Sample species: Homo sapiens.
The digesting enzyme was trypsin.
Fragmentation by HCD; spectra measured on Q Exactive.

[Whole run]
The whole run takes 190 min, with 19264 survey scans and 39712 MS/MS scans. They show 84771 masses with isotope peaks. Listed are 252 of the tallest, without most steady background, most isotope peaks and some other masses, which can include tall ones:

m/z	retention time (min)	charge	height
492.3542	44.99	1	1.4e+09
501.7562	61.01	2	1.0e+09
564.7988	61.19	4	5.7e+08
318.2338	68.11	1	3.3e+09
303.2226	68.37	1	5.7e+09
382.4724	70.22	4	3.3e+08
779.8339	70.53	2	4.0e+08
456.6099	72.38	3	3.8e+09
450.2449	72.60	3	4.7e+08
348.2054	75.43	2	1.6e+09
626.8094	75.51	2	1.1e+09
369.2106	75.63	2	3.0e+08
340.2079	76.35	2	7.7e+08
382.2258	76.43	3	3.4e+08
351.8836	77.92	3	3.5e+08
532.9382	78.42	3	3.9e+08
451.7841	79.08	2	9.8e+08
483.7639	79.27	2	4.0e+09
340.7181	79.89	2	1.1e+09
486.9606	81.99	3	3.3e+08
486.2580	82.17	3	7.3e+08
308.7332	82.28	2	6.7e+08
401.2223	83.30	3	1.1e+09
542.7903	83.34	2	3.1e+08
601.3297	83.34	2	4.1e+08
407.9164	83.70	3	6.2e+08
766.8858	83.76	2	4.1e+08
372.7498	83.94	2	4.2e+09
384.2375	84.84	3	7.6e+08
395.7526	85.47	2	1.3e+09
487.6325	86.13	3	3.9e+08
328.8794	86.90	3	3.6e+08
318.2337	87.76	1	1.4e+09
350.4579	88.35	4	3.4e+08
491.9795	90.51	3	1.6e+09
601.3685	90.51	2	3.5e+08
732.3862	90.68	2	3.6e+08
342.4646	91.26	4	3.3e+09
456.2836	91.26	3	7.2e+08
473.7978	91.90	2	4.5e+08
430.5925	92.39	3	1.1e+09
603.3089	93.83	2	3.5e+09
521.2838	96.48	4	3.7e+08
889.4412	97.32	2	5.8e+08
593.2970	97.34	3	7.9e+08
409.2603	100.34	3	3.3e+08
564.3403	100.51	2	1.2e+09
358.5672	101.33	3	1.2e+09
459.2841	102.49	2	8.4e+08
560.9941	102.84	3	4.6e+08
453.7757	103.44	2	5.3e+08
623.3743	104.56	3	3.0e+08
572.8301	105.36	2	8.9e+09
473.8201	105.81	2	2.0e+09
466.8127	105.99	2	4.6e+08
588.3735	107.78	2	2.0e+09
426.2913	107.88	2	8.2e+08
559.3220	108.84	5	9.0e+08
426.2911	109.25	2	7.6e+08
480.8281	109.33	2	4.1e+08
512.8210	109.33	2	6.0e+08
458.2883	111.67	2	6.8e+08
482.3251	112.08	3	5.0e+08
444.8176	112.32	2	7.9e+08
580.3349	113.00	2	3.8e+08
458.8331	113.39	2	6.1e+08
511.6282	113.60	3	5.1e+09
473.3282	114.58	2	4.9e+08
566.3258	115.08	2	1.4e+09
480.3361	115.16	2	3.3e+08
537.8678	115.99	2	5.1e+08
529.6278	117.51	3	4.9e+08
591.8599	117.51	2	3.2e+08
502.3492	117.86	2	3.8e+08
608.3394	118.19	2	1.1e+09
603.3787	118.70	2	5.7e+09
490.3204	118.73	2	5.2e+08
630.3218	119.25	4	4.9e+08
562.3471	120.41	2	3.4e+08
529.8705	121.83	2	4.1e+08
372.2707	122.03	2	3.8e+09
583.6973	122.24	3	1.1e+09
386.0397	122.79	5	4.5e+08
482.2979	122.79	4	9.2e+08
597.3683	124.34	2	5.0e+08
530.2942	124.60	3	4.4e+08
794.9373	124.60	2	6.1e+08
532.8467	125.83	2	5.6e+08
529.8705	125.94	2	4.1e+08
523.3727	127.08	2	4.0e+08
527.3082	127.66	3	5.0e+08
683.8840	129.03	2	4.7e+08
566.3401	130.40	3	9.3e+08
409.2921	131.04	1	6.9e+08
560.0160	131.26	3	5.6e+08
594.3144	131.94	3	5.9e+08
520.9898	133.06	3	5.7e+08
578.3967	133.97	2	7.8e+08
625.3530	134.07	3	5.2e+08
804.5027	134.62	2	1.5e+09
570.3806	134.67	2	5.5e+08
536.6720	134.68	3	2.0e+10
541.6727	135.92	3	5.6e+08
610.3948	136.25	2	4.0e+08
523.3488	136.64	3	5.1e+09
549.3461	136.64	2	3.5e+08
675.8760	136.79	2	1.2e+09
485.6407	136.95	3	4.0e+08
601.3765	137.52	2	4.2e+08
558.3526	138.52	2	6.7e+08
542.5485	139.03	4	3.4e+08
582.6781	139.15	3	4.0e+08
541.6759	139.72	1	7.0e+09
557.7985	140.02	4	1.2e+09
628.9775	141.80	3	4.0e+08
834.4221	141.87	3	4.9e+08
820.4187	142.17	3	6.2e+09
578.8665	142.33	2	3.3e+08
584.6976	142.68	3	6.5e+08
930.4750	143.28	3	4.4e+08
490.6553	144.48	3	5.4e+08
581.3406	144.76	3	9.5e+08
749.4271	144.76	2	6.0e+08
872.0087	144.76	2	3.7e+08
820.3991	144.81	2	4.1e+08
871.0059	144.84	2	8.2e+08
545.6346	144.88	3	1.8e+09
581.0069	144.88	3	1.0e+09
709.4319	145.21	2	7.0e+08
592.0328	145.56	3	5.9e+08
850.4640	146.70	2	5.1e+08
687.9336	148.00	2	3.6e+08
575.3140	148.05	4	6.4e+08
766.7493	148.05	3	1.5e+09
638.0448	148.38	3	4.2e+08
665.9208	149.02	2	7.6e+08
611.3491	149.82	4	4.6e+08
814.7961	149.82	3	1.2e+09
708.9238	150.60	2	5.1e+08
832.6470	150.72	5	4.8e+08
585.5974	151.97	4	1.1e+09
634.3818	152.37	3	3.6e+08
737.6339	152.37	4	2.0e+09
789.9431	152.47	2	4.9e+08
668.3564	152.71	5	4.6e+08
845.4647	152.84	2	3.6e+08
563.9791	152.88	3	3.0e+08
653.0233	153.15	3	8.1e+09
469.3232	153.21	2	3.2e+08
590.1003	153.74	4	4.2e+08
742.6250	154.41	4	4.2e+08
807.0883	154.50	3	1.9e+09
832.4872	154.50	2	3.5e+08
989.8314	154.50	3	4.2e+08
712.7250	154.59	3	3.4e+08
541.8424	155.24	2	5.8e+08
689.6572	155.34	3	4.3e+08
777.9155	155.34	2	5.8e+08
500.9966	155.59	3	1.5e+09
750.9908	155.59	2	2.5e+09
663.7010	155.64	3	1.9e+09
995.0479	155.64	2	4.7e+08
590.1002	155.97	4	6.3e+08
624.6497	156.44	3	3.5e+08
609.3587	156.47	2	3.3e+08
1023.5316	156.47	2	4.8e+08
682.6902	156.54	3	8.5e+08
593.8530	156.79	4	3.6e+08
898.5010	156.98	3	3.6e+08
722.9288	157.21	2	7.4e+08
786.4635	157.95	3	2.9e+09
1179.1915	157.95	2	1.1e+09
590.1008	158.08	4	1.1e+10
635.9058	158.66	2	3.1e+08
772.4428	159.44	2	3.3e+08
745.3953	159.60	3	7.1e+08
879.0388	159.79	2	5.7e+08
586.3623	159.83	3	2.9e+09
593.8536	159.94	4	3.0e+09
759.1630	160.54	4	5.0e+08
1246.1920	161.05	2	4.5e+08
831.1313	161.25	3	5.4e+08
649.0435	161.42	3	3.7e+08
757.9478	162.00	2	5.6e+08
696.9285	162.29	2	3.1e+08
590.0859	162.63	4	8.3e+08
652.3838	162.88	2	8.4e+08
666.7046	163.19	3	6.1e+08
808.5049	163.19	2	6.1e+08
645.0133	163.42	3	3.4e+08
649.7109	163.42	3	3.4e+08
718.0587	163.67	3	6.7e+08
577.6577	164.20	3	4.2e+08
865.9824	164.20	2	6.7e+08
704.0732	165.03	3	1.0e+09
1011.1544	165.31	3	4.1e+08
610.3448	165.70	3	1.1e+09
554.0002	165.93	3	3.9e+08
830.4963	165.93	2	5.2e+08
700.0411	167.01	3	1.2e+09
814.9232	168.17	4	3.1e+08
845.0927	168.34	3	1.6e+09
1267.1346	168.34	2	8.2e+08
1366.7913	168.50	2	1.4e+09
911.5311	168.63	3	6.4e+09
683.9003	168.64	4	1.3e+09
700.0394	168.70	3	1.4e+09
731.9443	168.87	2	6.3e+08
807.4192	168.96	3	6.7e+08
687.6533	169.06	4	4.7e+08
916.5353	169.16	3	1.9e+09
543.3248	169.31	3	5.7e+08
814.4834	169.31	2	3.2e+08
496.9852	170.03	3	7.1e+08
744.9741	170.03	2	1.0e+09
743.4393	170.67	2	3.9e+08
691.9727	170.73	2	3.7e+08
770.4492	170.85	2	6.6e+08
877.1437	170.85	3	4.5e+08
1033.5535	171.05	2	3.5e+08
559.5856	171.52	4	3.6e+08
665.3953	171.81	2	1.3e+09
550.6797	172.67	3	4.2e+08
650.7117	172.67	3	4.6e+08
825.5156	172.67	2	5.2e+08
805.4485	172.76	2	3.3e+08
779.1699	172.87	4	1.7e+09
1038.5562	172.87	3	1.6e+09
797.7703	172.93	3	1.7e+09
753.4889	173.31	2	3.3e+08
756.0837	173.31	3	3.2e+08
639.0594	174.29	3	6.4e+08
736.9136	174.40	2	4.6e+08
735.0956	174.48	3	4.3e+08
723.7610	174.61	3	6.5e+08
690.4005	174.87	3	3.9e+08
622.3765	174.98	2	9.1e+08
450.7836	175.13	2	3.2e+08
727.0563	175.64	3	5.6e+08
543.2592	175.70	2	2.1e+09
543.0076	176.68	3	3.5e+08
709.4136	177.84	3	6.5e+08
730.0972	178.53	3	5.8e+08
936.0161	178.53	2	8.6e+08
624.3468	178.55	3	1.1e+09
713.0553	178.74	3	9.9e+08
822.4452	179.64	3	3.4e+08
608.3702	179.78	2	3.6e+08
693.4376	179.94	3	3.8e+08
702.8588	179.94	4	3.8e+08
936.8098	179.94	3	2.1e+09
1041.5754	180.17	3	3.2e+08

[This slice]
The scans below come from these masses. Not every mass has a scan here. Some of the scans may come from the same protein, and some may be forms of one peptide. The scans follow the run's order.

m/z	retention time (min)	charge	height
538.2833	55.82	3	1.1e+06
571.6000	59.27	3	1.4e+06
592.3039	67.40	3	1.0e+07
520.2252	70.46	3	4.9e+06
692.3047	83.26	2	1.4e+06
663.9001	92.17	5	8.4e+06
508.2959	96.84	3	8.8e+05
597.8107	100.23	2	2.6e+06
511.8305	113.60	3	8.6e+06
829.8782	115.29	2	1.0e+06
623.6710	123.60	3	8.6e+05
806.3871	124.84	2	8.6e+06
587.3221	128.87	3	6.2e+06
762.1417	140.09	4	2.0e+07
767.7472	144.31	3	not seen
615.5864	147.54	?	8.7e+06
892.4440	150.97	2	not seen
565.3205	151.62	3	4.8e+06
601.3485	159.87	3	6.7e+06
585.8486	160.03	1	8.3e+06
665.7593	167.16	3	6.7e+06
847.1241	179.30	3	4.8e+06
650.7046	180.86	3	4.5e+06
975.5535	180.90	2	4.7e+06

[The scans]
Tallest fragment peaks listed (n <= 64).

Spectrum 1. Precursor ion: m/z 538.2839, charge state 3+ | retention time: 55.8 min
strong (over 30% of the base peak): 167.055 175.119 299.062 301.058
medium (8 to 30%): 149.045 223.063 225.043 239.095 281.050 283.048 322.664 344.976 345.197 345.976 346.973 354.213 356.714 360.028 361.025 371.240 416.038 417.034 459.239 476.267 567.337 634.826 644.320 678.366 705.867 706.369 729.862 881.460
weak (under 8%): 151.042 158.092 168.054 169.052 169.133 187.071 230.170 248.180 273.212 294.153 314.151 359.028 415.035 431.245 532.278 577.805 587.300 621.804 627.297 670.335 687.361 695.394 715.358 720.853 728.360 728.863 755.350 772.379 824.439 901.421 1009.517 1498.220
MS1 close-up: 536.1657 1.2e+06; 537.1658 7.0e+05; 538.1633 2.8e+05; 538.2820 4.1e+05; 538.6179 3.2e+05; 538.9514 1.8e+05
Labelled peaks:
m/z 158.092: y1-17
m/z 175.119: y1
m/z 230.170: cleaved tag
m/z 345.197: b1
m/z 354.213: y3-17
m/z 356.714: y6^2+
m/z 371.240: y3
m/z 431.245: a2
m/z 459.239: b2
m/z 532.278: precursor-18^3+
m/z 567.337: y5-17
m/z 577.805: y11^2+
m/z 587.300: b3
m/z 621.804: b10^2+
m/z 627.297: b4-17
m/z 634.826: y12^2+
m/z 644.320: b4
m/z 670.335: b11^2+
m/z 687.361: a5
m/z 695.394: y6-17
m/z 715.358: b5
m/z 755.350: b6-17
m/z 772.379: b6
m/z 824.439: y7-17
m/z 881.460: y8-17
m/z 901.421: b7
m/z 1009.517: y10-17
What it could be: {"(+229.16)-DNQGAGEQGRPVR": 0.99}
From: Y-box-binding protein 1 (YBX1, P67809)

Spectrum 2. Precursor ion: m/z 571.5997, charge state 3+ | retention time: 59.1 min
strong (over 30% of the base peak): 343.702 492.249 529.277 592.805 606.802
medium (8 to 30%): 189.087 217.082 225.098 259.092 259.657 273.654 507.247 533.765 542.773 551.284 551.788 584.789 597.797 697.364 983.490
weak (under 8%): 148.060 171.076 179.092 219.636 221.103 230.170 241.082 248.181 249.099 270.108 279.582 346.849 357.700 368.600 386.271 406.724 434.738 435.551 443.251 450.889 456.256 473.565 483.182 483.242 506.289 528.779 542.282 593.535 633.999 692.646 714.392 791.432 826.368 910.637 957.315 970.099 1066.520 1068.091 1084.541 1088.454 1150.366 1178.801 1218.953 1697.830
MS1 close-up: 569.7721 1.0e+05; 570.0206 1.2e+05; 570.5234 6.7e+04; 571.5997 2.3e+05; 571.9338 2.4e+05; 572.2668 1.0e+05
Labelled peaks:
m/z 148.060: y1
m/z 189.087: internal-DT-28
m/z 217.082: internal-DT
m/z 225.098: internal-HS
m/z 230.170: cleaved tag
m/z 259.092: y2-18
m/z 270.108: internal-PGD
m/z 273.654: b2^2+
m/z 357.700: b4^2+
m/z 386.271: b1
m/z 434.738: b6^2+
m/z 483.182: y4-18
m/z 483.242: b7-18^2+
m/z 492.249: b7^2+
m/z 529.277: b2-17
m/z 533.765: b8-18^2+
m/z 542.773: b8^2+
m/z 597.797: b9-18^2+
m/z 606.802: b9^2+
m/z 697.364: b4-17
m/z 714.392: b4
m/z 983.490: b7
m/z 1066.520: b8-18
m/z 1084.541: b8
What it could be: {"(+229.16)-RC(+57.02)PAPGDTQHSEE": 0.99}
From: Mucin-5AC (MUC5AC, P98088)

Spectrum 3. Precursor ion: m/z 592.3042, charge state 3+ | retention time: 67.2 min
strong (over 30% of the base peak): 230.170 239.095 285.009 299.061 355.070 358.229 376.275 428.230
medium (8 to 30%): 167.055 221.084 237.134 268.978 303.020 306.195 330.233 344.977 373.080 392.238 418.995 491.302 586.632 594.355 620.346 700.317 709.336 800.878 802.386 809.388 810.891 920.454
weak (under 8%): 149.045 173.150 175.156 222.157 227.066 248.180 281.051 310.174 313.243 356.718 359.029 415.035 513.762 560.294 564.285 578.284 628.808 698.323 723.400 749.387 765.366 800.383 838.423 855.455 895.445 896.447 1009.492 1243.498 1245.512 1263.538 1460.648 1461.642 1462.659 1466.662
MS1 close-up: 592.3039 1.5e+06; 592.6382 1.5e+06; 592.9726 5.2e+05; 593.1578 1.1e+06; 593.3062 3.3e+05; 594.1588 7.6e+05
Labelled peaks:
m/z 230.170: cleaved tag
m/z 306.195: b3^2+
m/z 330.233: a1
m/z 358.229: b1
m/z 376.275: y1
m/z 428.230: b5^2+
m/z 491.302: y2
m/z 513.762: b7^2+
m/z 578.284: b8^2+
m/z 586.632: precursor-17^3+
m/z 594.355: b3-17
m/z 620.346: y3
m/z 700.317: b10^2+
m/z 709.336: y10^2+
m/z 723.400: b4-17
m/z 749.387: y4
m/z 838.423: b5-17
m/z 855.455: b5
m/z 895.445: b6-17
m/z 920.454: y6
m/z 1009.492: b7-17
What it could be: {"(+229.16)-QPREDGNEEDK(+229.16)": 0.99}
From: Y-box-binding protein 1 (YBX1, P67809)

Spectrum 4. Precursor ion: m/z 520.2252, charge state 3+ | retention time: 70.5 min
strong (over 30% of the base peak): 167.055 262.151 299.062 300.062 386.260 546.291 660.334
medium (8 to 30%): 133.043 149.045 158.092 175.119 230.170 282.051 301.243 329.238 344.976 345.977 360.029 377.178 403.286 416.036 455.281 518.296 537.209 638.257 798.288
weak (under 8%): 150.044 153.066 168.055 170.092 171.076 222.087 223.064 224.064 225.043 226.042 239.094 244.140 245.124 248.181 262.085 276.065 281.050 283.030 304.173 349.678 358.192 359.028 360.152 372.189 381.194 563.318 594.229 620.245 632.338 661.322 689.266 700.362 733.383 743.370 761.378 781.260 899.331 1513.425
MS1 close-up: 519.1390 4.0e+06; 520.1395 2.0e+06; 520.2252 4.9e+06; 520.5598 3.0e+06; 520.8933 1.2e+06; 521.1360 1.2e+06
Labelled peaks:
m/z 133.043: Imm-C(cam)
m/z 158.092: y1-17
m/z 175.119: y1
m/z 230.170: cleaved tag
m/z 244.140: y2-18
m/z 245.124: y2-17
m/z 262.085: internal-TC(+57.02)
m/z 262.151: y2
m/z 276.065: internal-C(+57.02)D
m/z 301.243: a1
m/z 329.238: b1
m/z 360.152: y3-17
m/z 377.178: y3
m/z 386.260: b2
m/z 518.296: a3
m/z 537.209: y4
m/z 546.291: b3
m/z 620.245: y5-18
m/z 632.338: a4
m/z 638.257: y5
m/z 660.334: b4
m/z 733.383: a5
m/z 743.370: b5-18
m/z 761.378: b5
m/z 781.260: y6-17
m/z 798.288: y6
m/z 899.331: y7
What it could be: {"(+229.16)-VGC(+57.02)NTC(+57.02)TC(+57.02)DSR": 0.99}
From: Mucin-5AC (MUC5AC, P98088)

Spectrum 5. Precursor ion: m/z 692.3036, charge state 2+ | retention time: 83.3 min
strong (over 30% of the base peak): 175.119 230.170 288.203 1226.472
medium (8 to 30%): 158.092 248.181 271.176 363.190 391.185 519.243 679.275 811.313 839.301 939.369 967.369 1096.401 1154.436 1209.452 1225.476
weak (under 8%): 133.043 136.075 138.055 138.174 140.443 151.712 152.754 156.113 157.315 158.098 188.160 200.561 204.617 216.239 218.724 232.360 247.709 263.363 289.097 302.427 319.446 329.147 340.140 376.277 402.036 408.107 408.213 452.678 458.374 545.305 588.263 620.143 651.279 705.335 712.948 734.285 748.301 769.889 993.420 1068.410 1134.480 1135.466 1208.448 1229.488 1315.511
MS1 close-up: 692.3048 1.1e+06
Labelled peaks:
m/z 133.043: Imm-C(cam)
m/z 158.092: y1-17
m/z 175.119: y1
m/z 230.170: cleaved tag
m/z 271.176: y2-17
m/z 288.203: y2
m/z 519.243: b2
m/z 545.305: y4
m/z 651.279: a3
m/z 679.275: b3
m/z 705.335: y5
m/z 811.313: a4
m/z 839.301: b4
m/z 939.369: a5
m/z 967.369: b5
m/z 1068.410: a6
m/z 1096.401: b6
What it could be: {"(+229.16)-C(+57.02)Q(+0.98)C(+57.02)C(+57.02)QELR": 0.99}
From: Mucin-5AC (MUC5AC, P98088)

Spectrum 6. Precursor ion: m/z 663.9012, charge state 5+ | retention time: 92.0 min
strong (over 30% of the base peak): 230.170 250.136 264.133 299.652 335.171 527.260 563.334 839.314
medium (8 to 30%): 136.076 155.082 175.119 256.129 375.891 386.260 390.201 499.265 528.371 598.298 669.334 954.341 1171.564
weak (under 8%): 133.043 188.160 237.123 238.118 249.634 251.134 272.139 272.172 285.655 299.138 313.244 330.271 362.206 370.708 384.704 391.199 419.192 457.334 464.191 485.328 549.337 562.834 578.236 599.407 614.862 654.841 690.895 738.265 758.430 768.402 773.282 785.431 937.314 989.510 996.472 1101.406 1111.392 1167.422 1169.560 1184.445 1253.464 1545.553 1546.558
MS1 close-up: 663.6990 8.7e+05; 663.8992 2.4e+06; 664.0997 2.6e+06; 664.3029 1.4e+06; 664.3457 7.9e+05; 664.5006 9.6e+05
Labelled peaks:
m/z 133.043: Imm-C(cam)
m/z 136.076: Imm-Y
m/z 155.082: internal-PG
m/z 175.119: y1
m/z 230.170: cleaved tag
m/z 238.118: internal-PGT-18
m/z 256.129: internal-PGT
m/z 264.133: b2^2+
m/z 299.652: b3^2+
m/z 335.171: b4^2+
m/z 362.206: a1
m/z 375.891: b6^3+
m/z 384.704: b5^2+
m/z 390.201: b1
m/z 419.192: internal-PGTY
m/z 457.334: internal-VK(+229.16)
m/z 464.191: y3
m/z 499.265: a2
m/z 527.260: b2
m/z 528.371: internal-AVK(+229.16)
m/z 563.334: b6^2+
m/z 578.236: y4
m/z 598.298: b3
m/z 599.407: internal-AAVK(+229.16)
m/z 669.334: b4
m/z 690.895: b9^2+
m/z 738.265: y5
m/z 768.402: b5
m/z 839.314: y6
m/z 937.314: y7-17
m/z 954.341: y7
m/z 1101.406: y8
m/z 1184.445: y9-64
m/z 1545.553: y12-64
m/z 1546.558: y12-64 isotope
What it could be: {"(+229.16)-C(+57.02)HAAVK(+229.16)PGTYYSNC(+57.02)M(+15.99)FDTC(+57.02)NC(+57.02)ER": 0.90}
From: Mucin-5AC (MUC5AC, P98088)

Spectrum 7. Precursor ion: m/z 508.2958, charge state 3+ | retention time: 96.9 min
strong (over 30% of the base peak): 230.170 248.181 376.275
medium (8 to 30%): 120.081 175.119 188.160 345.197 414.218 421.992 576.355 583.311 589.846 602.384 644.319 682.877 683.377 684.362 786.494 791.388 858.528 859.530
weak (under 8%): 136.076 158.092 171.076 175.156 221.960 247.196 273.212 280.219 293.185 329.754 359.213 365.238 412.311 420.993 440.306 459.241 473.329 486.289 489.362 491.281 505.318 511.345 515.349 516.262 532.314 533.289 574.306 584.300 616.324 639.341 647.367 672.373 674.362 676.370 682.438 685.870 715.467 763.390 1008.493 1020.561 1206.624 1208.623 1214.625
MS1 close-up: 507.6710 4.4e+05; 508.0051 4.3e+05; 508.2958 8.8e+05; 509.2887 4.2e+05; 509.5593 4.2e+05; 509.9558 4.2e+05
Labelled peaks:
m/z 120.081: Imm-F
m/z 230.170: cleaved tag
m/z 345.197: b1
m/z 376.275: y1
m/z 459.241: b2
m/z 515.349: y2-17
m/z 516.262: b3
m/z 574.306: b8^2+
m/z 589.846: y8^2+
m/z 602.384: y3-17
m/z 616.324: a4
m/z 644.319: b4
m/z 715.467: y4-17
m/z 763.390: a5
m/z 791.388: b5
What it could be: {"(+229.16)-DNGQFLSRK(+229.16)": 0.80}
From: Arf-GAP with dual PH domain-containing protein 1 (ADAP1, O75689), if the peptide is right

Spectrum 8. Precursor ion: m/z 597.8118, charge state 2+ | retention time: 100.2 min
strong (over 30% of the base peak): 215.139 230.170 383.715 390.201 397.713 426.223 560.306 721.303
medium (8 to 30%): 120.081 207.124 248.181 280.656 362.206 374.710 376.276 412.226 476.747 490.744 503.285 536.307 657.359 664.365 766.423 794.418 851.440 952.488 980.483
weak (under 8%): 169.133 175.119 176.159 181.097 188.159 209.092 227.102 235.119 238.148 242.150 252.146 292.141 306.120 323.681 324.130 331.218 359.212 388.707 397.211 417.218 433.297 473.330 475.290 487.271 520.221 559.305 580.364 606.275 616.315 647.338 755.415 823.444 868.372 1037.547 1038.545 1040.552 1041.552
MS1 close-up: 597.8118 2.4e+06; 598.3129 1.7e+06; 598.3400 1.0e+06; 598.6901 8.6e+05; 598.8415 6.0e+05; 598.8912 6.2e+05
Labelled peaks:
m/z 207.124: internal-PH-28
m/z 209.092: internal-EP-18
m/z 215.139: y2
m/z 227.102: internal-EP
m/z 230.170: cleaved tag
m/z 235.119: internal-PH
m/z 292.141: internal-GPH
m/z 306.120: internal-HGE-18
m/z 324.130: internal-HGE
m/z 362.206: a1
m/z 388.707: b5-18^2+
m/z 390.201: b1
m/z 397.713: b5^2+
m/z 417.218: b6-18^2+
m/z 426.223: b6^2+
m/z 475.290: a2
m/z 490.744: b7^2+
m/z 503.285: b2
m/z 560.306: b3
m/z 657.359: b4
m/z 766.423: a5
m/z 794.418: b5
m/z 823.444: a6
m/z 851.440: b6
m/z 952.488: a7
m/z 980.483: b7
What it could be: {"(+229.16)-C(+57.02)LGPHGEPV": 0.99}
From: Mucin-5AC (MUC5AC, P98088)

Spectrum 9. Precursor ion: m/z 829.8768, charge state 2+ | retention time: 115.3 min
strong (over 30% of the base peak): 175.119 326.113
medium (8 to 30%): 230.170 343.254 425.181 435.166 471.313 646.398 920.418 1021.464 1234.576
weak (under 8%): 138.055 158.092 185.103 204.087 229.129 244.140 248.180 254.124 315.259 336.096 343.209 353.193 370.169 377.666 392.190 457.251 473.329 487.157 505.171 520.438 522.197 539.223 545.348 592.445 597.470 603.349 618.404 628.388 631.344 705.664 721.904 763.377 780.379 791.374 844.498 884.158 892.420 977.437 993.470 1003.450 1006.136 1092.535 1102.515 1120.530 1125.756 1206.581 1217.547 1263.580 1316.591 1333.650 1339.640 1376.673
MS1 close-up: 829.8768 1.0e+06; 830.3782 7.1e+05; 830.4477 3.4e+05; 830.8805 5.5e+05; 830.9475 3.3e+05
Labelled peaks:
m/z 158.092: y1-17
m/z 175.119: y1
m/z 230.170: cleaved tag
m/z 315.259: a1
m/z 326.113: y2
m/z 343.254: b1
m/z 370.169: y6^2+
m/z 425.181: y3
m/z 471.313: b2
m/z 522.197: y4-17
m/z 539.223: y4
m/z 603.349: a3
m/z 631.344: b3
m/z 763.377: a4
m/z 791.374: b4
m/z 892.420: a5
m/z 920.418: b5
m/z 993.470: a6
m/z 1003.450: b6-18
m/z 1021.464: b6
m/z 1092.535: a7
m/z 1102.515: b7-18
m/z 1120.530: b7
m/z 1206.581: a8
m/z 1217.547: b8-17
m/z 1234.576: b8
m/z 1333.650: b9
What it could be: {"(+229.16)-IQC(+57.02)C(+57.02)ETVNVC(+47.98)R": 0.90}
From: Mucin-5AC (MUC5AC, P98088)

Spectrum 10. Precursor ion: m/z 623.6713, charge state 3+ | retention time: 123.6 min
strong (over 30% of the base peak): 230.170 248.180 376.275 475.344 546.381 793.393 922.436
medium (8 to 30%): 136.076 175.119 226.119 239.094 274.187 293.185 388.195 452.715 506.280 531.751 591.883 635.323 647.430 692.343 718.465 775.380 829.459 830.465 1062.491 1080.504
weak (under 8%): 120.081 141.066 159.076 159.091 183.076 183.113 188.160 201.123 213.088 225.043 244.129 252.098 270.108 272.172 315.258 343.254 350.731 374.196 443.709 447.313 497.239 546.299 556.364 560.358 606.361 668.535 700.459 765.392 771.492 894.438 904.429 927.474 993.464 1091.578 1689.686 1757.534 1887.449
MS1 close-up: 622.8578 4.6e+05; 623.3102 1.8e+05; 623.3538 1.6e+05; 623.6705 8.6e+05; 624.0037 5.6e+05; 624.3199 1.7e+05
Labelled peaks:
m/z 120.081: Imm-F
m/z 141.066: internal-GT-18
m/z 159.076: internal-GT
m/z 226.119: internal-AAT-18
m/z 230.170: cleaved tag
m/z 244.129: internal-AAT
m/z 350.731: y5-18^2+
m/z 376.275: y1
m/z 475.344: y2
m/z 506.280: b2
m/z 546.381: y3
m/z 635.323: b3
m/z 647.430: y4
m/z 692.343: b4
m/z 700.459: y5-18
m/z 718.465: y5
m/z 765.392: a5
m/z 771.492: y6-18
m/z 775.380: b5-18
m/z 793.393: b5
m/z 894.438: a6
m/z 904.429: b6-18
m/z 922.436: b6
m/z 993.464: b7
m/z 1062.491: b8-18
m/z 1080.504: b8
What it could be: {"(+229.16)-FEEGTEASAATAVK(+229.16)": 0.99}
From: Alpha-1-antichymotrypsin (SERPINA3, P01011)

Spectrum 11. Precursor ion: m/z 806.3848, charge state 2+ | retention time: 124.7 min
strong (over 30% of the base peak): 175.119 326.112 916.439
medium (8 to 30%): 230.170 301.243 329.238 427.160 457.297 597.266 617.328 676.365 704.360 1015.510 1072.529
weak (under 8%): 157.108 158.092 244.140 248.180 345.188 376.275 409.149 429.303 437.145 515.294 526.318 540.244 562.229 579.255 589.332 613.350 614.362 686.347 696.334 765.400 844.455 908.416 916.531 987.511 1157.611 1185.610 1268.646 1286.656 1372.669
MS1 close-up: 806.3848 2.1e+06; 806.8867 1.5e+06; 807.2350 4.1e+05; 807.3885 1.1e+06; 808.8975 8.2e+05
Labelled peaks:
m/z 157.108: y1-18
m/z 158.092: y1-17
m/z 175.119: y1
m/z 230.170: cleaved tag
m/z 301.243: a1
m/z 326.112: y2
m/z 329.238: b1
m/z 409.149: y3-18
m/z 427.160: y3
m/z 429.303: a2
m/z 457.297: b2
m/z 540.244: y4
m/z 579.255: y5-18
m/z 589.332: a3
m/z 597.266: y5
m/z 617.328: b3
m/z 676.365: a4
m/z 686.347: b4-18
m/z 696.334: y6
m/z 704.360: b4
m/z 908.416: y8
m/z 916.439: b6
m/z 987.511: a7
m/z 1015.510: b7
m/z 1072.529: b8
m/z 1157.611: a9
m/z 1185.610: b9
m/z 1268.646: b10-18
m/z 1286.656: b10
What it could be: {"(+229.16)-VQC(+57.02)SPDVGLTC(+47.98)R": 0.90}
From: Mucin-5AC (MUC5AC, P98088)

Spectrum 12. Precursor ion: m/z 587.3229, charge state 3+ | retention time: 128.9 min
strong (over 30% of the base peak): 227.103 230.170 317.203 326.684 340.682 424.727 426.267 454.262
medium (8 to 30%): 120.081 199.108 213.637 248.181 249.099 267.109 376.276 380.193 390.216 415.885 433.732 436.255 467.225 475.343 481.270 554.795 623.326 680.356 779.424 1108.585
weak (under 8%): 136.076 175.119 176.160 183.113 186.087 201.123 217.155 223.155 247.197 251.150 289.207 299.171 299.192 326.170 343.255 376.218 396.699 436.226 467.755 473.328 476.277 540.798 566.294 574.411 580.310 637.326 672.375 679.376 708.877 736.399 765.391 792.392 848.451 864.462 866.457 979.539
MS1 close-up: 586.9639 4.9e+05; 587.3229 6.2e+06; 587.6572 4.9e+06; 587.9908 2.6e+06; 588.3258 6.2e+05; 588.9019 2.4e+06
Labelled peaks:
m/z 183.113: internal-SI-18
m/z 186.087: internal-GQ
m/z 199.108: internal-PE-28
m/z 201.123: internal-SI
m/z 217.155: y2
m/z 223.155: internal-HL-28
m/z 227.103: internal-PE
m/z 230.170: cleaved tag
m/z 249.099: internal-EH-18
m/z 251.150: internal-HL
m/z 267.109: internal-EH
m/z 289.207: a1
m/z 299.171: internal-LGQ
m/z 317.203: b1
m/z 326.170: internal-PEV
m/z 340.682: b4^2+
m/z 380.193: internal-IEH
m/z 390.216: b5^2+
m/z 424.727: b6-18^2+
m/z 426.267: a2
m/z 433.732: b6^2+
m/z 436.255: b2-18
m/z 454.262: b2
m/z 467.225: internal-SIEH
m/z 481.270: b7-18^2+
m/z 554.795: b8^2+
m/z 623.326: b9^2+
m/z 680.356: b4
m/z 779.424: b5
m/z 848.451: b6-18
m/z 866.457: b6
m/z 979.539: b7
m/z 1108.585: b8
What it could be: {"(+229.16)-SHPEVSIEHLGQVV": 0.99}
From: Mucin-5AC (MUC5AC, P98088)

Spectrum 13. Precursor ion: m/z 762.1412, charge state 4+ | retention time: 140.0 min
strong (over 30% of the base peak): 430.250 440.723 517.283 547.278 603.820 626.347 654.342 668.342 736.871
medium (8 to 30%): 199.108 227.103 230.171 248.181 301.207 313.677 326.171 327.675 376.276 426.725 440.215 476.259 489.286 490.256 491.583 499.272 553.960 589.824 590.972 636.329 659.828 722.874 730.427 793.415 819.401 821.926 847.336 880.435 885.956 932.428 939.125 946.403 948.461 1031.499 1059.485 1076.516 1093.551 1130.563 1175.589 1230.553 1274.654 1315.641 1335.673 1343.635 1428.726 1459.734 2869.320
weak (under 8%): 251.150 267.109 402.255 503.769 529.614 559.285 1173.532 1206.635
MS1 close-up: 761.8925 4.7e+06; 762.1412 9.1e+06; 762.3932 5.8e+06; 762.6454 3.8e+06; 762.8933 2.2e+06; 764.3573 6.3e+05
Labelled peaks:
m/z 199.108: internal-PE-28
m/z 227.103: internal-PE
m/z 230.171: cleaved tag
m/z 251.150: internal-HL
m/z 267.109: internal-EH
m/z 301.207: b1
m/z 326.171: internal-PEV
m/z 327.675: b4^2+
m/z 402.255: a2
m/z 430.250: b2
m/z 440.215: internal-PEVN
m/z 440.723: b6^2+
m/z 489.286: a3
m/z 490.256: b7^2+
m/z 491.583: b11^3+
m/z 499.272: b3-18
m/z 517.283: b3
m/z 547.278: b8^2+
m/z 590.972: b14^3+
m/z 603.820: b9^2+
m/z 626.347: a4
m/z 636.329: b4-18
m/z 654.342: b4
m/z 659.828: b10-17^2+
m/z 668.342: b10^2+
m/z 736.871: b11^2+
m/z 793.415: b12^2+
m/z 821.926: b13^2+
m/z 880.435: b6
m/z 885.956: b14^2+
m/z 939.125: b23^3+
m/z 1059.485: y9-18
m/z 1076.516: b8-17
m/z 1093.551: b8
m/z 1206.635: b9
m/z 1335.673: b10
What it could be: {"(+229.16)-AESHPEVNIEHLGQVVQC(+57.02)SREEGLV": 0.90}
From: Mucin-5AC (MUC5AC, P98088)

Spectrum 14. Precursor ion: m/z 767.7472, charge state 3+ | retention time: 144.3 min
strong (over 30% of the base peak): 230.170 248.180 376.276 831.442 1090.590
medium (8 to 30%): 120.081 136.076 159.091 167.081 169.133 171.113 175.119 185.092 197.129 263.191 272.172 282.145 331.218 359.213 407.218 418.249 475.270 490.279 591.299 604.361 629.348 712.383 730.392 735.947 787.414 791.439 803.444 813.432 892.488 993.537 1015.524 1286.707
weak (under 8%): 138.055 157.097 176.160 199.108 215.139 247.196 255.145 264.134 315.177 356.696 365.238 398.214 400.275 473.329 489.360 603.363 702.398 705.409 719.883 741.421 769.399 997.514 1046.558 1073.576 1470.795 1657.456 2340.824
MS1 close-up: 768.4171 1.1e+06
Labelled peaks:
m/z 120.081: Imm-F
m/z 157.097: internal-PS-28
m/z 167.081: internal-PS-18
m/z 169.133: internal-PV-28
m/z 171.113: internal-TP-28
m/z 175.119: y1
m/z 185.092: internal-PS
m/z 197.129: internal-PV
m/z 199.108: internal-TP
m/z 215.139: internal-TI
m/z 230.170: cleaved tag
m/z 255.145: y2-17
m/z 264.134: internal-PSP-18
m/z 272.172: y2
m/z 282.145: internal-PSP
m/z 331.218: b1
m/z 418.249: b2
m/z 475.270: b3
m/z 490.279: y4
m/z 603.363: y5
m/z 629.348: b5
m/z 702.398: a6
m/z 712.383: b6-18
m/z 730.392: b6
m/z 791.439: y7
m/z 803.444: a7
m/z 813.432: b7-18
m/z 831.442: b7
m/z 892.488: y8
m/z 993.537: y9
m/z 997.514: b9-18
m/z 1015.524: b9
m/z 1073.576: y10-17
m/z 1090.590: y10
m/z 1286.707: y12
m/z 1470.795: y14
What it could be: {"(+229.16)-TSGPGTTPSPVPTTSTIFAPR": 0.99}
From: Mucin-5AC (MUC5AC, P98088)

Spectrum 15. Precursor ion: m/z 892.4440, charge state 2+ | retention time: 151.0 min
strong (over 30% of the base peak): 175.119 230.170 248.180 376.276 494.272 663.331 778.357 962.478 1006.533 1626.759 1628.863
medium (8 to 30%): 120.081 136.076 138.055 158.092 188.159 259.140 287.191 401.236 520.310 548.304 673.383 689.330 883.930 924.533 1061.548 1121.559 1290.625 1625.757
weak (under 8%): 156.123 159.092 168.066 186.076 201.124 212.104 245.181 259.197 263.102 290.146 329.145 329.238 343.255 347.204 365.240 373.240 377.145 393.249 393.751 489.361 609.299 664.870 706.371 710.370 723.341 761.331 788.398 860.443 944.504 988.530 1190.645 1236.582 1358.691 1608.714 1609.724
Labelled peaks:
m/z 120.081: Imm-F
m/z 158.092: y1-17
m/z 175.119: y1
m/z 230.170: cleaved tag
m/z 259.140: y2-17
m/z 259.197: a1
m/z 263.102: internal-FD
m/z 287.191: b1
m/z 329.145: internal-VND
m/z 347.204: y3
m/z 373.240: a2
m/z 377.145: internal-NFD
m/z 401.236: b2
m/z 494.272: y4
m/z 520.310: a3
m/z 548.304: b3
m/z 609.299: y5
m/z 663.331: b4
m/z 723.341: y6
m/z 761.331: b5-17
m/z 778.357: b5
m/z 883.930: precursor-17^2+
m/z 962.478: b7
m/z 988.530: y9-18
m/z 1006.533: y9
m/z 1061.548: b8
m/z 1121.559: y10
m/z 1236.582: y11
m/z 1290.625: b10
What it could be: {"(+229.16)-GNFDDIAVNDFATR": 0.99}
From: Mucin-5AC (MUC5AC, P98088)

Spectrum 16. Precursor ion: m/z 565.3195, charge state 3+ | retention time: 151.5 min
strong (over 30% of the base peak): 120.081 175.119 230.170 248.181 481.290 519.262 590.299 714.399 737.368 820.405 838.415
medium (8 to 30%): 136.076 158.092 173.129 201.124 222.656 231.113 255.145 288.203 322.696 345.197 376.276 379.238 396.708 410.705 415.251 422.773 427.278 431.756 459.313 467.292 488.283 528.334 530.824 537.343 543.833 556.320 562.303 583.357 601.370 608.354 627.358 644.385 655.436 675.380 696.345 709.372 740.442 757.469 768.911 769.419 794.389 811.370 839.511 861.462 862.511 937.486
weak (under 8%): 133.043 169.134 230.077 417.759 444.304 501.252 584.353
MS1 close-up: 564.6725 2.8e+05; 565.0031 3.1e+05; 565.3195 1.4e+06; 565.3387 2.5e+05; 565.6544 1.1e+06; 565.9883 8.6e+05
Labelled peaks:
m/z 120.081: Imm-F
m/z 158.092: y1-17
m/z 173.129: internal-TV-28
m/z 175.119: y1
m/z 201.124: internal-TV
m/z 222.656: y3^2+
m/z 230.170: cleaved tag
m/z 322.696: y5^2+
m/z 345.197: b1
m/z 379.238: y6^2+
m/z 427.278: y3-17
m/z 444.304: y3
m/z 501.252: b3-18
m/z 519.262: b3
m/z 556.320: y4-17
m/z 562.303: a4
m/z 590.299: b4
m/z 627.358: y5-17
m/z 644.385: y5
m/z 675.380: y12^2+
m/z 709.372: a5
m/z 737.368: b5
m/z 740.442: y6-17
m/z 757.469: y6
m/z 820.405: b6-18
m/z 838.415: b6
m/z 839.511: y7-17
m/z 937.486: b7
What it could be: {"(+229.16)-DSSAFTVLAELRR": 0.99}
From: Mucin-5AC (MUC5AC, P98088)

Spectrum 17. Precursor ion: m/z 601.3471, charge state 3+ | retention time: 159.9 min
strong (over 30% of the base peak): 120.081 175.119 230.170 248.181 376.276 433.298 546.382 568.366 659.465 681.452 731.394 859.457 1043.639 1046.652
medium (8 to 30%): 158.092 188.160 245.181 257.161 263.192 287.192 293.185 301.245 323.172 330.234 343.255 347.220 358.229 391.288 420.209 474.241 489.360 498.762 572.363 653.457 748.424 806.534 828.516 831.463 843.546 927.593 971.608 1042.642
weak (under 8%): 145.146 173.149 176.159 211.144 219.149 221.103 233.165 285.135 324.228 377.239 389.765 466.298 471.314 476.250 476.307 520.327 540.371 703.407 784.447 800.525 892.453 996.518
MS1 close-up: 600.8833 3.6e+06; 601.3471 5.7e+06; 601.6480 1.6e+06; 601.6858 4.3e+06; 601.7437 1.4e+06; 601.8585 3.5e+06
Labelled peaks:
m/z 120.081: Imm-F
m/z 230.170: cleaved tag
m/z 245.181: y2^2+
m/z 330.234: y4^2+
m/z 343.255: b1
m/z 376.276: y1
m/z 471.314: b2
m/z 489.360: y2
m/z 498.762: b6^2+
m/z 546.382: y3
m/z 572.363: a3
m/z 659.465: y4
m/z 731.394: b4
m/z 806.534: y5
m/z 831.463: a5
m/z 859.457: b5
m/z 996.518: b6
What it could be: {"(+229.16)-IQEMQHFLGLK(+229.16)": 0.90}
From: Macrophage metalloelastase (MMP12, P39900)
Probable co-eluting peptide: (+229.16)-GAPLLFVVR, 2+, precursor 600.88. Ions: y1 175.119, b2 358.229, y4 520.327, b4 568.366, b5 681.452, b6 828.516, y7 843.546, b7 927.593

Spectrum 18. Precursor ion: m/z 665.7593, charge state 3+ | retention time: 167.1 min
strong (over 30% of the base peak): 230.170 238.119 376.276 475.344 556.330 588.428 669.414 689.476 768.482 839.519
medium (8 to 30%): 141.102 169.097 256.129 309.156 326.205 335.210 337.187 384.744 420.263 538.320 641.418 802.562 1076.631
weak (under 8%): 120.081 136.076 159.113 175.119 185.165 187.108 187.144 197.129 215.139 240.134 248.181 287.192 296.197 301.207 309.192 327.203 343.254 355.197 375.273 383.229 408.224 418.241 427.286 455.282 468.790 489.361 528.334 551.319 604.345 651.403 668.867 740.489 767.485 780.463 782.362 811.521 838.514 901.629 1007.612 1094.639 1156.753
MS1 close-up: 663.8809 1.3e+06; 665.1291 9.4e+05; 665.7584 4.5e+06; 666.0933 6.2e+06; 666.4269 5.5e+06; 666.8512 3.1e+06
Labelled peaks:
m/z 141.102: internal-PA-28
m/z 159.113: internal-SV-28
m/z 169.097: internal-PA
m/z 187.108: internal-SV
m/z 187.144: internal-TL-28
m/z 197.129: internal-TL-18
m/z 215.139: internal-TL
m/z 230.170: cleaved tag
m/z 238.119: internal-PAS-18
m/z 240.134: internal-APA
m/z 256.129: internal-PAS
m/z 287.192: b1
m/z 355.197: internal-PASV
m/z 376.276: y1
m/z 383.229: internal-PATL
m/z 427.286: a3
m/z 455.282: b3
m/z 475.344: y2
m/z 528.334: a4
m/z 538.320: b4-18
m/z 556.330: b4
m/z 588.428: y3
m/z 641.418: a5
m/z 651.403: b5-18
m/z 669.414: b5
m/z 689.476: y4
m/z 740.489: a6
m/z 768.482: b6
m/z 802.562: y5
m/z 811.521: a7
m/z 839.519: b7
m/z 901.629: y6
m/z 1007.612: b9
m/z 1076.631: b10-18
m/z 1094.639: b10
m/z 1156.753: y9
What it could be: {"(+229.16)-GPATLVAPASVITIVK(+229.16)": 0.99}
From: Transcription factor MafF (MAFF, Q9ULX9)

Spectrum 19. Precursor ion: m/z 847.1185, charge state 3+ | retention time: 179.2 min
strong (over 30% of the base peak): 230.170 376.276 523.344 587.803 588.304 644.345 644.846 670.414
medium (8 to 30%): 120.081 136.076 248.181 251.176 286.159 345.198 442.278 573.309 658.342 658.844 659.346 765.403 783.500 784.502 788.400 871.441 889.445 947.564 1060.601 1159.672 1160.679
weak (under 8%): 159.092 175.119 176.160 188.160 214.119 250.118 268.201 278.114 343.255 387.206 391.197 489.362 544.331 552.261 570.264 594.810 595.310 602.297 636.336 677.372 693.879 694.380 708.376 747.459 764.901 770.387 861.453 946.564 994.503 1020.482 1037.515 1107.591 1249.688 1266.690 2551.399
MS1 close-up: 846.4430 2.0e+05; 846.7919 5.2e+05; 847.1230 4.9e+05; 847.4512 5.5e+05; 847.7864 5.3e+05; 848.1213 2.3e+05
Labelled peaks:
m/z 120.081: Imm-F
m/z 136.076: Imm-Y
m/z 230.170: cleaved tag
m/z 345.198: b1
m/z 376.276: y1
m/z 391.197: internal-NYI
m/z 523.344: y2
m/z 573.309: b3
m/z 670.414: y3
m/z 770.387: b5-18
m/z 783.500: y4
m/z 784.502: y4 isotope
m/z 788.400: b5
m/z 861.453: a6
m/z 871.441: b6-18
m/z 889.445: b6
m/z 946.564: y5
m/z 947.564: y5 isotope
m/z 1020.482: b7
m/z 1060.601: y6
m/z 1159.672: y7
m/z 1160.679: y7 isotope
What it could be: {"(+229.16)-DLDSQTMM(+15.99)VLVNYIFFK(+229.16) with an M+1 precursor": 0.95}
From: Alpha-1-antichymotrypsin (SERPINA3, P01011)

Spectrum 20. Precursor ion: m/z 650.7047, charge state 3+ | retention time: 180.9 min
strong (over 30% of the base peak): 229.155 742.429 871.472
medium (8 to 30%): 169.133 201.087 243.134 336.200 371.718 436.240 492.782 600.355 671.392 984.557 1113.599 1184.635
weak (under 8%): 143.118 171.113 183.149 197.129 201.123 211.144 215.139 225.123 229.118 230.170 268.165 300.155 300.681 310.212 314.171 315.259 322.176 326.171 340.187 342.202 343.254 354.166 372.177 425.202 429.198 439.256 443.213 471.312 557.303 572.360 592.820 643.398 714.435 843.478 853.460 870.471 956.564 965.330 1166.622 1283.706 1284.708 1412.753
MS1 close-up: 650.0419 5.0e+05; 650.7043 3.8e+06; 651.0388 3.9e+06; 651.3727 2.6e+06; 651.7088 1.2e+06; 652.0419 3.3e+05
Labelled peaks:
m/z 143.118: internal-AV-28
m/z 169.133: internal-PV-28
m/z 171.113: internal-AV
m/z 197.129: internal-PV
m/z 201.087: internal-EA
m/z 201.123: internal-VE-28
m/z 211.144: y2-18
m/z 215.139: internal-EL-28
m/z 225.123: internal-EL-18
m/z 229.118: internal-VE
m/z 229.155: y2
m/z 230.170: cleaved tag
m/z 243.134: internal-EL
m/z 300.155: internal-EAV
m/z 310.212: y3-18
m/z 314.171: internal-AEL
m/z 315.259: a1
m/z 322.176: internal-ELP-18
m/z 340.187: internal-ELP
m/z 342.202: internal-VEL
m/z 343.254: b1
m/z 354.166: internal-ELE-18
m/z 372.177: internal-ELE
m/z 429.198: internal-EAVE
m/z 439.256: internal-VELP
m/z 443.213: internal-AELE
m/z 471.312: b2
m/z 572.360: a3
m/z 600.355: b3
m/z 643.398: a4
m/z 671.392: b4
m/z 714.435: a5
m/z 742.429: b5
m/z 843.478: a6
m/z 853.460: b6-18
m/z 871.472: b6
m/z 956.564: a7
m/z 984.557: b7
m/z 1113.599: b8
m/z 1166.622: b9-18
m/z 1184.635: b9
m/z 1283.706: b10
m/z 1284.708: b10 isotope
m/z 1412.753: b11
What it could be: {"(+229.16)-LQEAAELEAVELPVPI": 0.99}
From: Band 3 anion transport protein (SLC4A1, P02730)

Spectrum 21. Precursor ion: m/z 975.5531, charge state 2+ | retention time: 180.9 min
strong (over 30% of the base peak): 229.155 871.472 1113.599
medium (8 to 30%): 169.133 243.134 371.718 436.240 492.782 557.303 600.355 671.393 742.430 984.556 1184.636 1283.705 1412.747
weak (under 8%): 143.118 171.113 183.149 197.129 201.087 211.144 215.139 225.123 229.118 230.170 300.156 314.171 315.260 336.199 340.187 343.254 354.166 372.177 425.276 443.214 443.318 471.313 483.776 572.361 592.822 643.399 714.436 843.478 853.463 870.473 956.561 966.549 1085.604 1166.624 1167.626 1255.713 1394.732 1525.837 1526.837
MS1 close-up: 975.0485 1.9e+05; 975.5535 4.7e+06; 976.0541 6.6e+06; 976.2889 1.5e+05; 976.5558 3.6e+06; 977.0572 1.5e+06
Same neutral mass as scan 20, at another charge and at about the same time. The peaks in common include scan 20's b5, b6, b7, b8, b9, b10, b11 and y2.
Labelled peaks:
m/z 143.118: internal-AV-28
m/z 169.133: internal-PV-28
m/z 171.113: internal-AV
m/z 197.129: internal-PV
m/z 201.087: internal-EA
m/z 211.144: y2-18
m/z 215.139: internal-EL-28
m/z 225.123: internal-EL-18
m/z 229.118: internal-VE
m/z 229.155: y2
m/z 230.170: cleaved tag
m/z 243.134: internal-EL
m/z 300.156: internal-EAV
m/z 314.171: internal-AEL
m/z 315.260: a1
m/z 340.187: internal-ELP
m/z 343.254: b1
m/z 354.166: internal-ELE-18
m/z 372.177: internal-ELE
m/z 425.276: y4
m/z 443.214: internal-AELE
m/z 443.318: a2
m/z 471.313: b2
m/z 572.361: a3
m/z 600.355: b3
m/z 643.399: a4
m/z 671.393: b4
m/z 714.436: a5
m/z 742.430: b5
m/z 843.478: a6
m/z 853.463: b6-18
m/z 871.472: b6
m/z 956.561: a7
m/z 966.549: y9
m/z 984.556: b7
m/z 1085.604: a8
m/z 1113.599: b8
m/z 1166.624: b9-18
m/z 1167.626: b9-18 isotope
m/z 1184.636: b9
m/z 1255.713: a10
m/z 1283.705: b10
m/z 1394.732: b11-18
m/z 1412.747: b11
m/z 1525.837: b12
m/z 1526.837: b12 isotope
What it could be: {"(+229.16)-LQEAAELEAVELPVPI": 0.99}
From: Band 3 anion transport protein (SLC4A1, P02730)

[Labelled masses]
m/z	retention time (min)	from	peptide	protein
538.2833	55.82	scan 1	(+229.16)-DNQGAGEQGRPVR	YBX1
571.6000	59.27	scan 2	(+229.16)-RC(+57.02)PAPGDTQHSEE	MUC5AC
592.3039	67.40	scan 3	(+229.16)-QPREDGNEEDK(+229.16)	YBX1
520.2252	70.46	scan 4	(+229.16)-VGC(+57.02)NTC(+57.02)TC(+57.02)DSR	MUC5AC
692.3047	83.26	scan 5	(+229.16)-C(+57.02)Q(+0.98)C(+57.02)C(+57.02)QELR	MUC5AC
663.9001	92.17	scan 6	(+229.16)-C(+57.02)HAAVK(+229.16)PGTYYSNC(+57.02)M(+15.99)FDTC(+57.02)NC(+57.02)ER	MUC5AC
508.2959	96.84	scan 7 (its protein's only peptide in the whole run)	(+229.16)-DNGQFLSRK(+229.16) (uncertain)	ADAP1, if the peptide is right (rests on one peptide)
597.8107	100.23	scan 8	(+229.16)-C(+57.02)LGPHGEPV	MUC5AC
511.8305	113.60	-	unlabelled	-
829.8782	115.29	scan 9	(+229.16)-IQC(+57.02)C(+57.02)ETVNVC(+47.98)R	MUC5AC
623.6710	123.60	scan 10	(+229.16)-FEEGTEASAATAVK(+229.16)	SERPINA3
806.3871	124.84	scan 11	(+229.16)-VQC(+57.02)SPDVGLTC(+47.98)R	MUC5AC
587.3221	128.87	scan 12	(+229.16)-SHPEVSIEHLGQVV	MUC5AC
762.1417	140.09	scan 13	(+229.16)-AESHPEVNIEHLGQVVQC(+57.02)SREEGLV	MUC5AC
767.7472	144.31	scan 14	(+229.16)-TSGPGTTPSPVPTTSTIFAPR	MUC5AC
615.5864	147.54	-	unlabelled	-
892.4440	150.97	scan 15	(+229.16)-GNFDDIAVNDFATR	MUC5AC
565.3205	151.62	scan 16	(+229.16)-DSSAFTVLAELRR	MUC5AC
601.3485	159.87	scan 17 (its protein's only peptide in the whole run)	(+229.16)-IQEMQHFLGLK(+229.16)	MMP12 (rests on one peptide)
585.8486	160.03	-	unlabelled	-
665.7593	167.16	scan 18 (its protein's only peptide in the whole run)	(+229.16)-GPATLVAPASVITIVK(+229.16)	MAFF (rests on one peptide)
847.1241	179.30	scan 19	(+229.16)-DLDSQTMM(+15.99)VLVNYIFFK(+229.16) with an M+1 precursor	SERPINA3
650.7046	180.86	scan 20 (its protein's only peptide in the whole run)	(+229.16)-LQEAAELEAVELPVPI	SLC4A1 (rests on one peptide)
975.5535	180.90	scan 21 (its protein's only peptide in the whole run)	(+229.16)-LQEAAELEAVELPVPI	SLC4A1 (rests on one peptide)

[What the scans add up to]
- Scans 1 and 3: 2 peptides of Y-box-binding protein 1 (YBX1, P67809). These scans cover residues 222-234 and 254-264 of its 324 residues.
- Scans 2, 4, 5, 6, 8, 9, 11, 12, 13, 14, 15 and 16: 12 peptides of Mucin-5AC (MUC5AC, P98088). These scans cover residues 465-477, 644-666, 880-890, 1037-1050, 1446-1457, 1668-1678, 1796-1809, 3149-3169, 4678-4702, 5278-5286, 5579-5586 and 5618-5630 of its 5654 residues.
- Scans 10 and 19: 2 peptides of Alpha-1-antichymotrypsin (SERPINA3, P01011). These scans cover residues 198-214 and 366-379 of its 423 residues.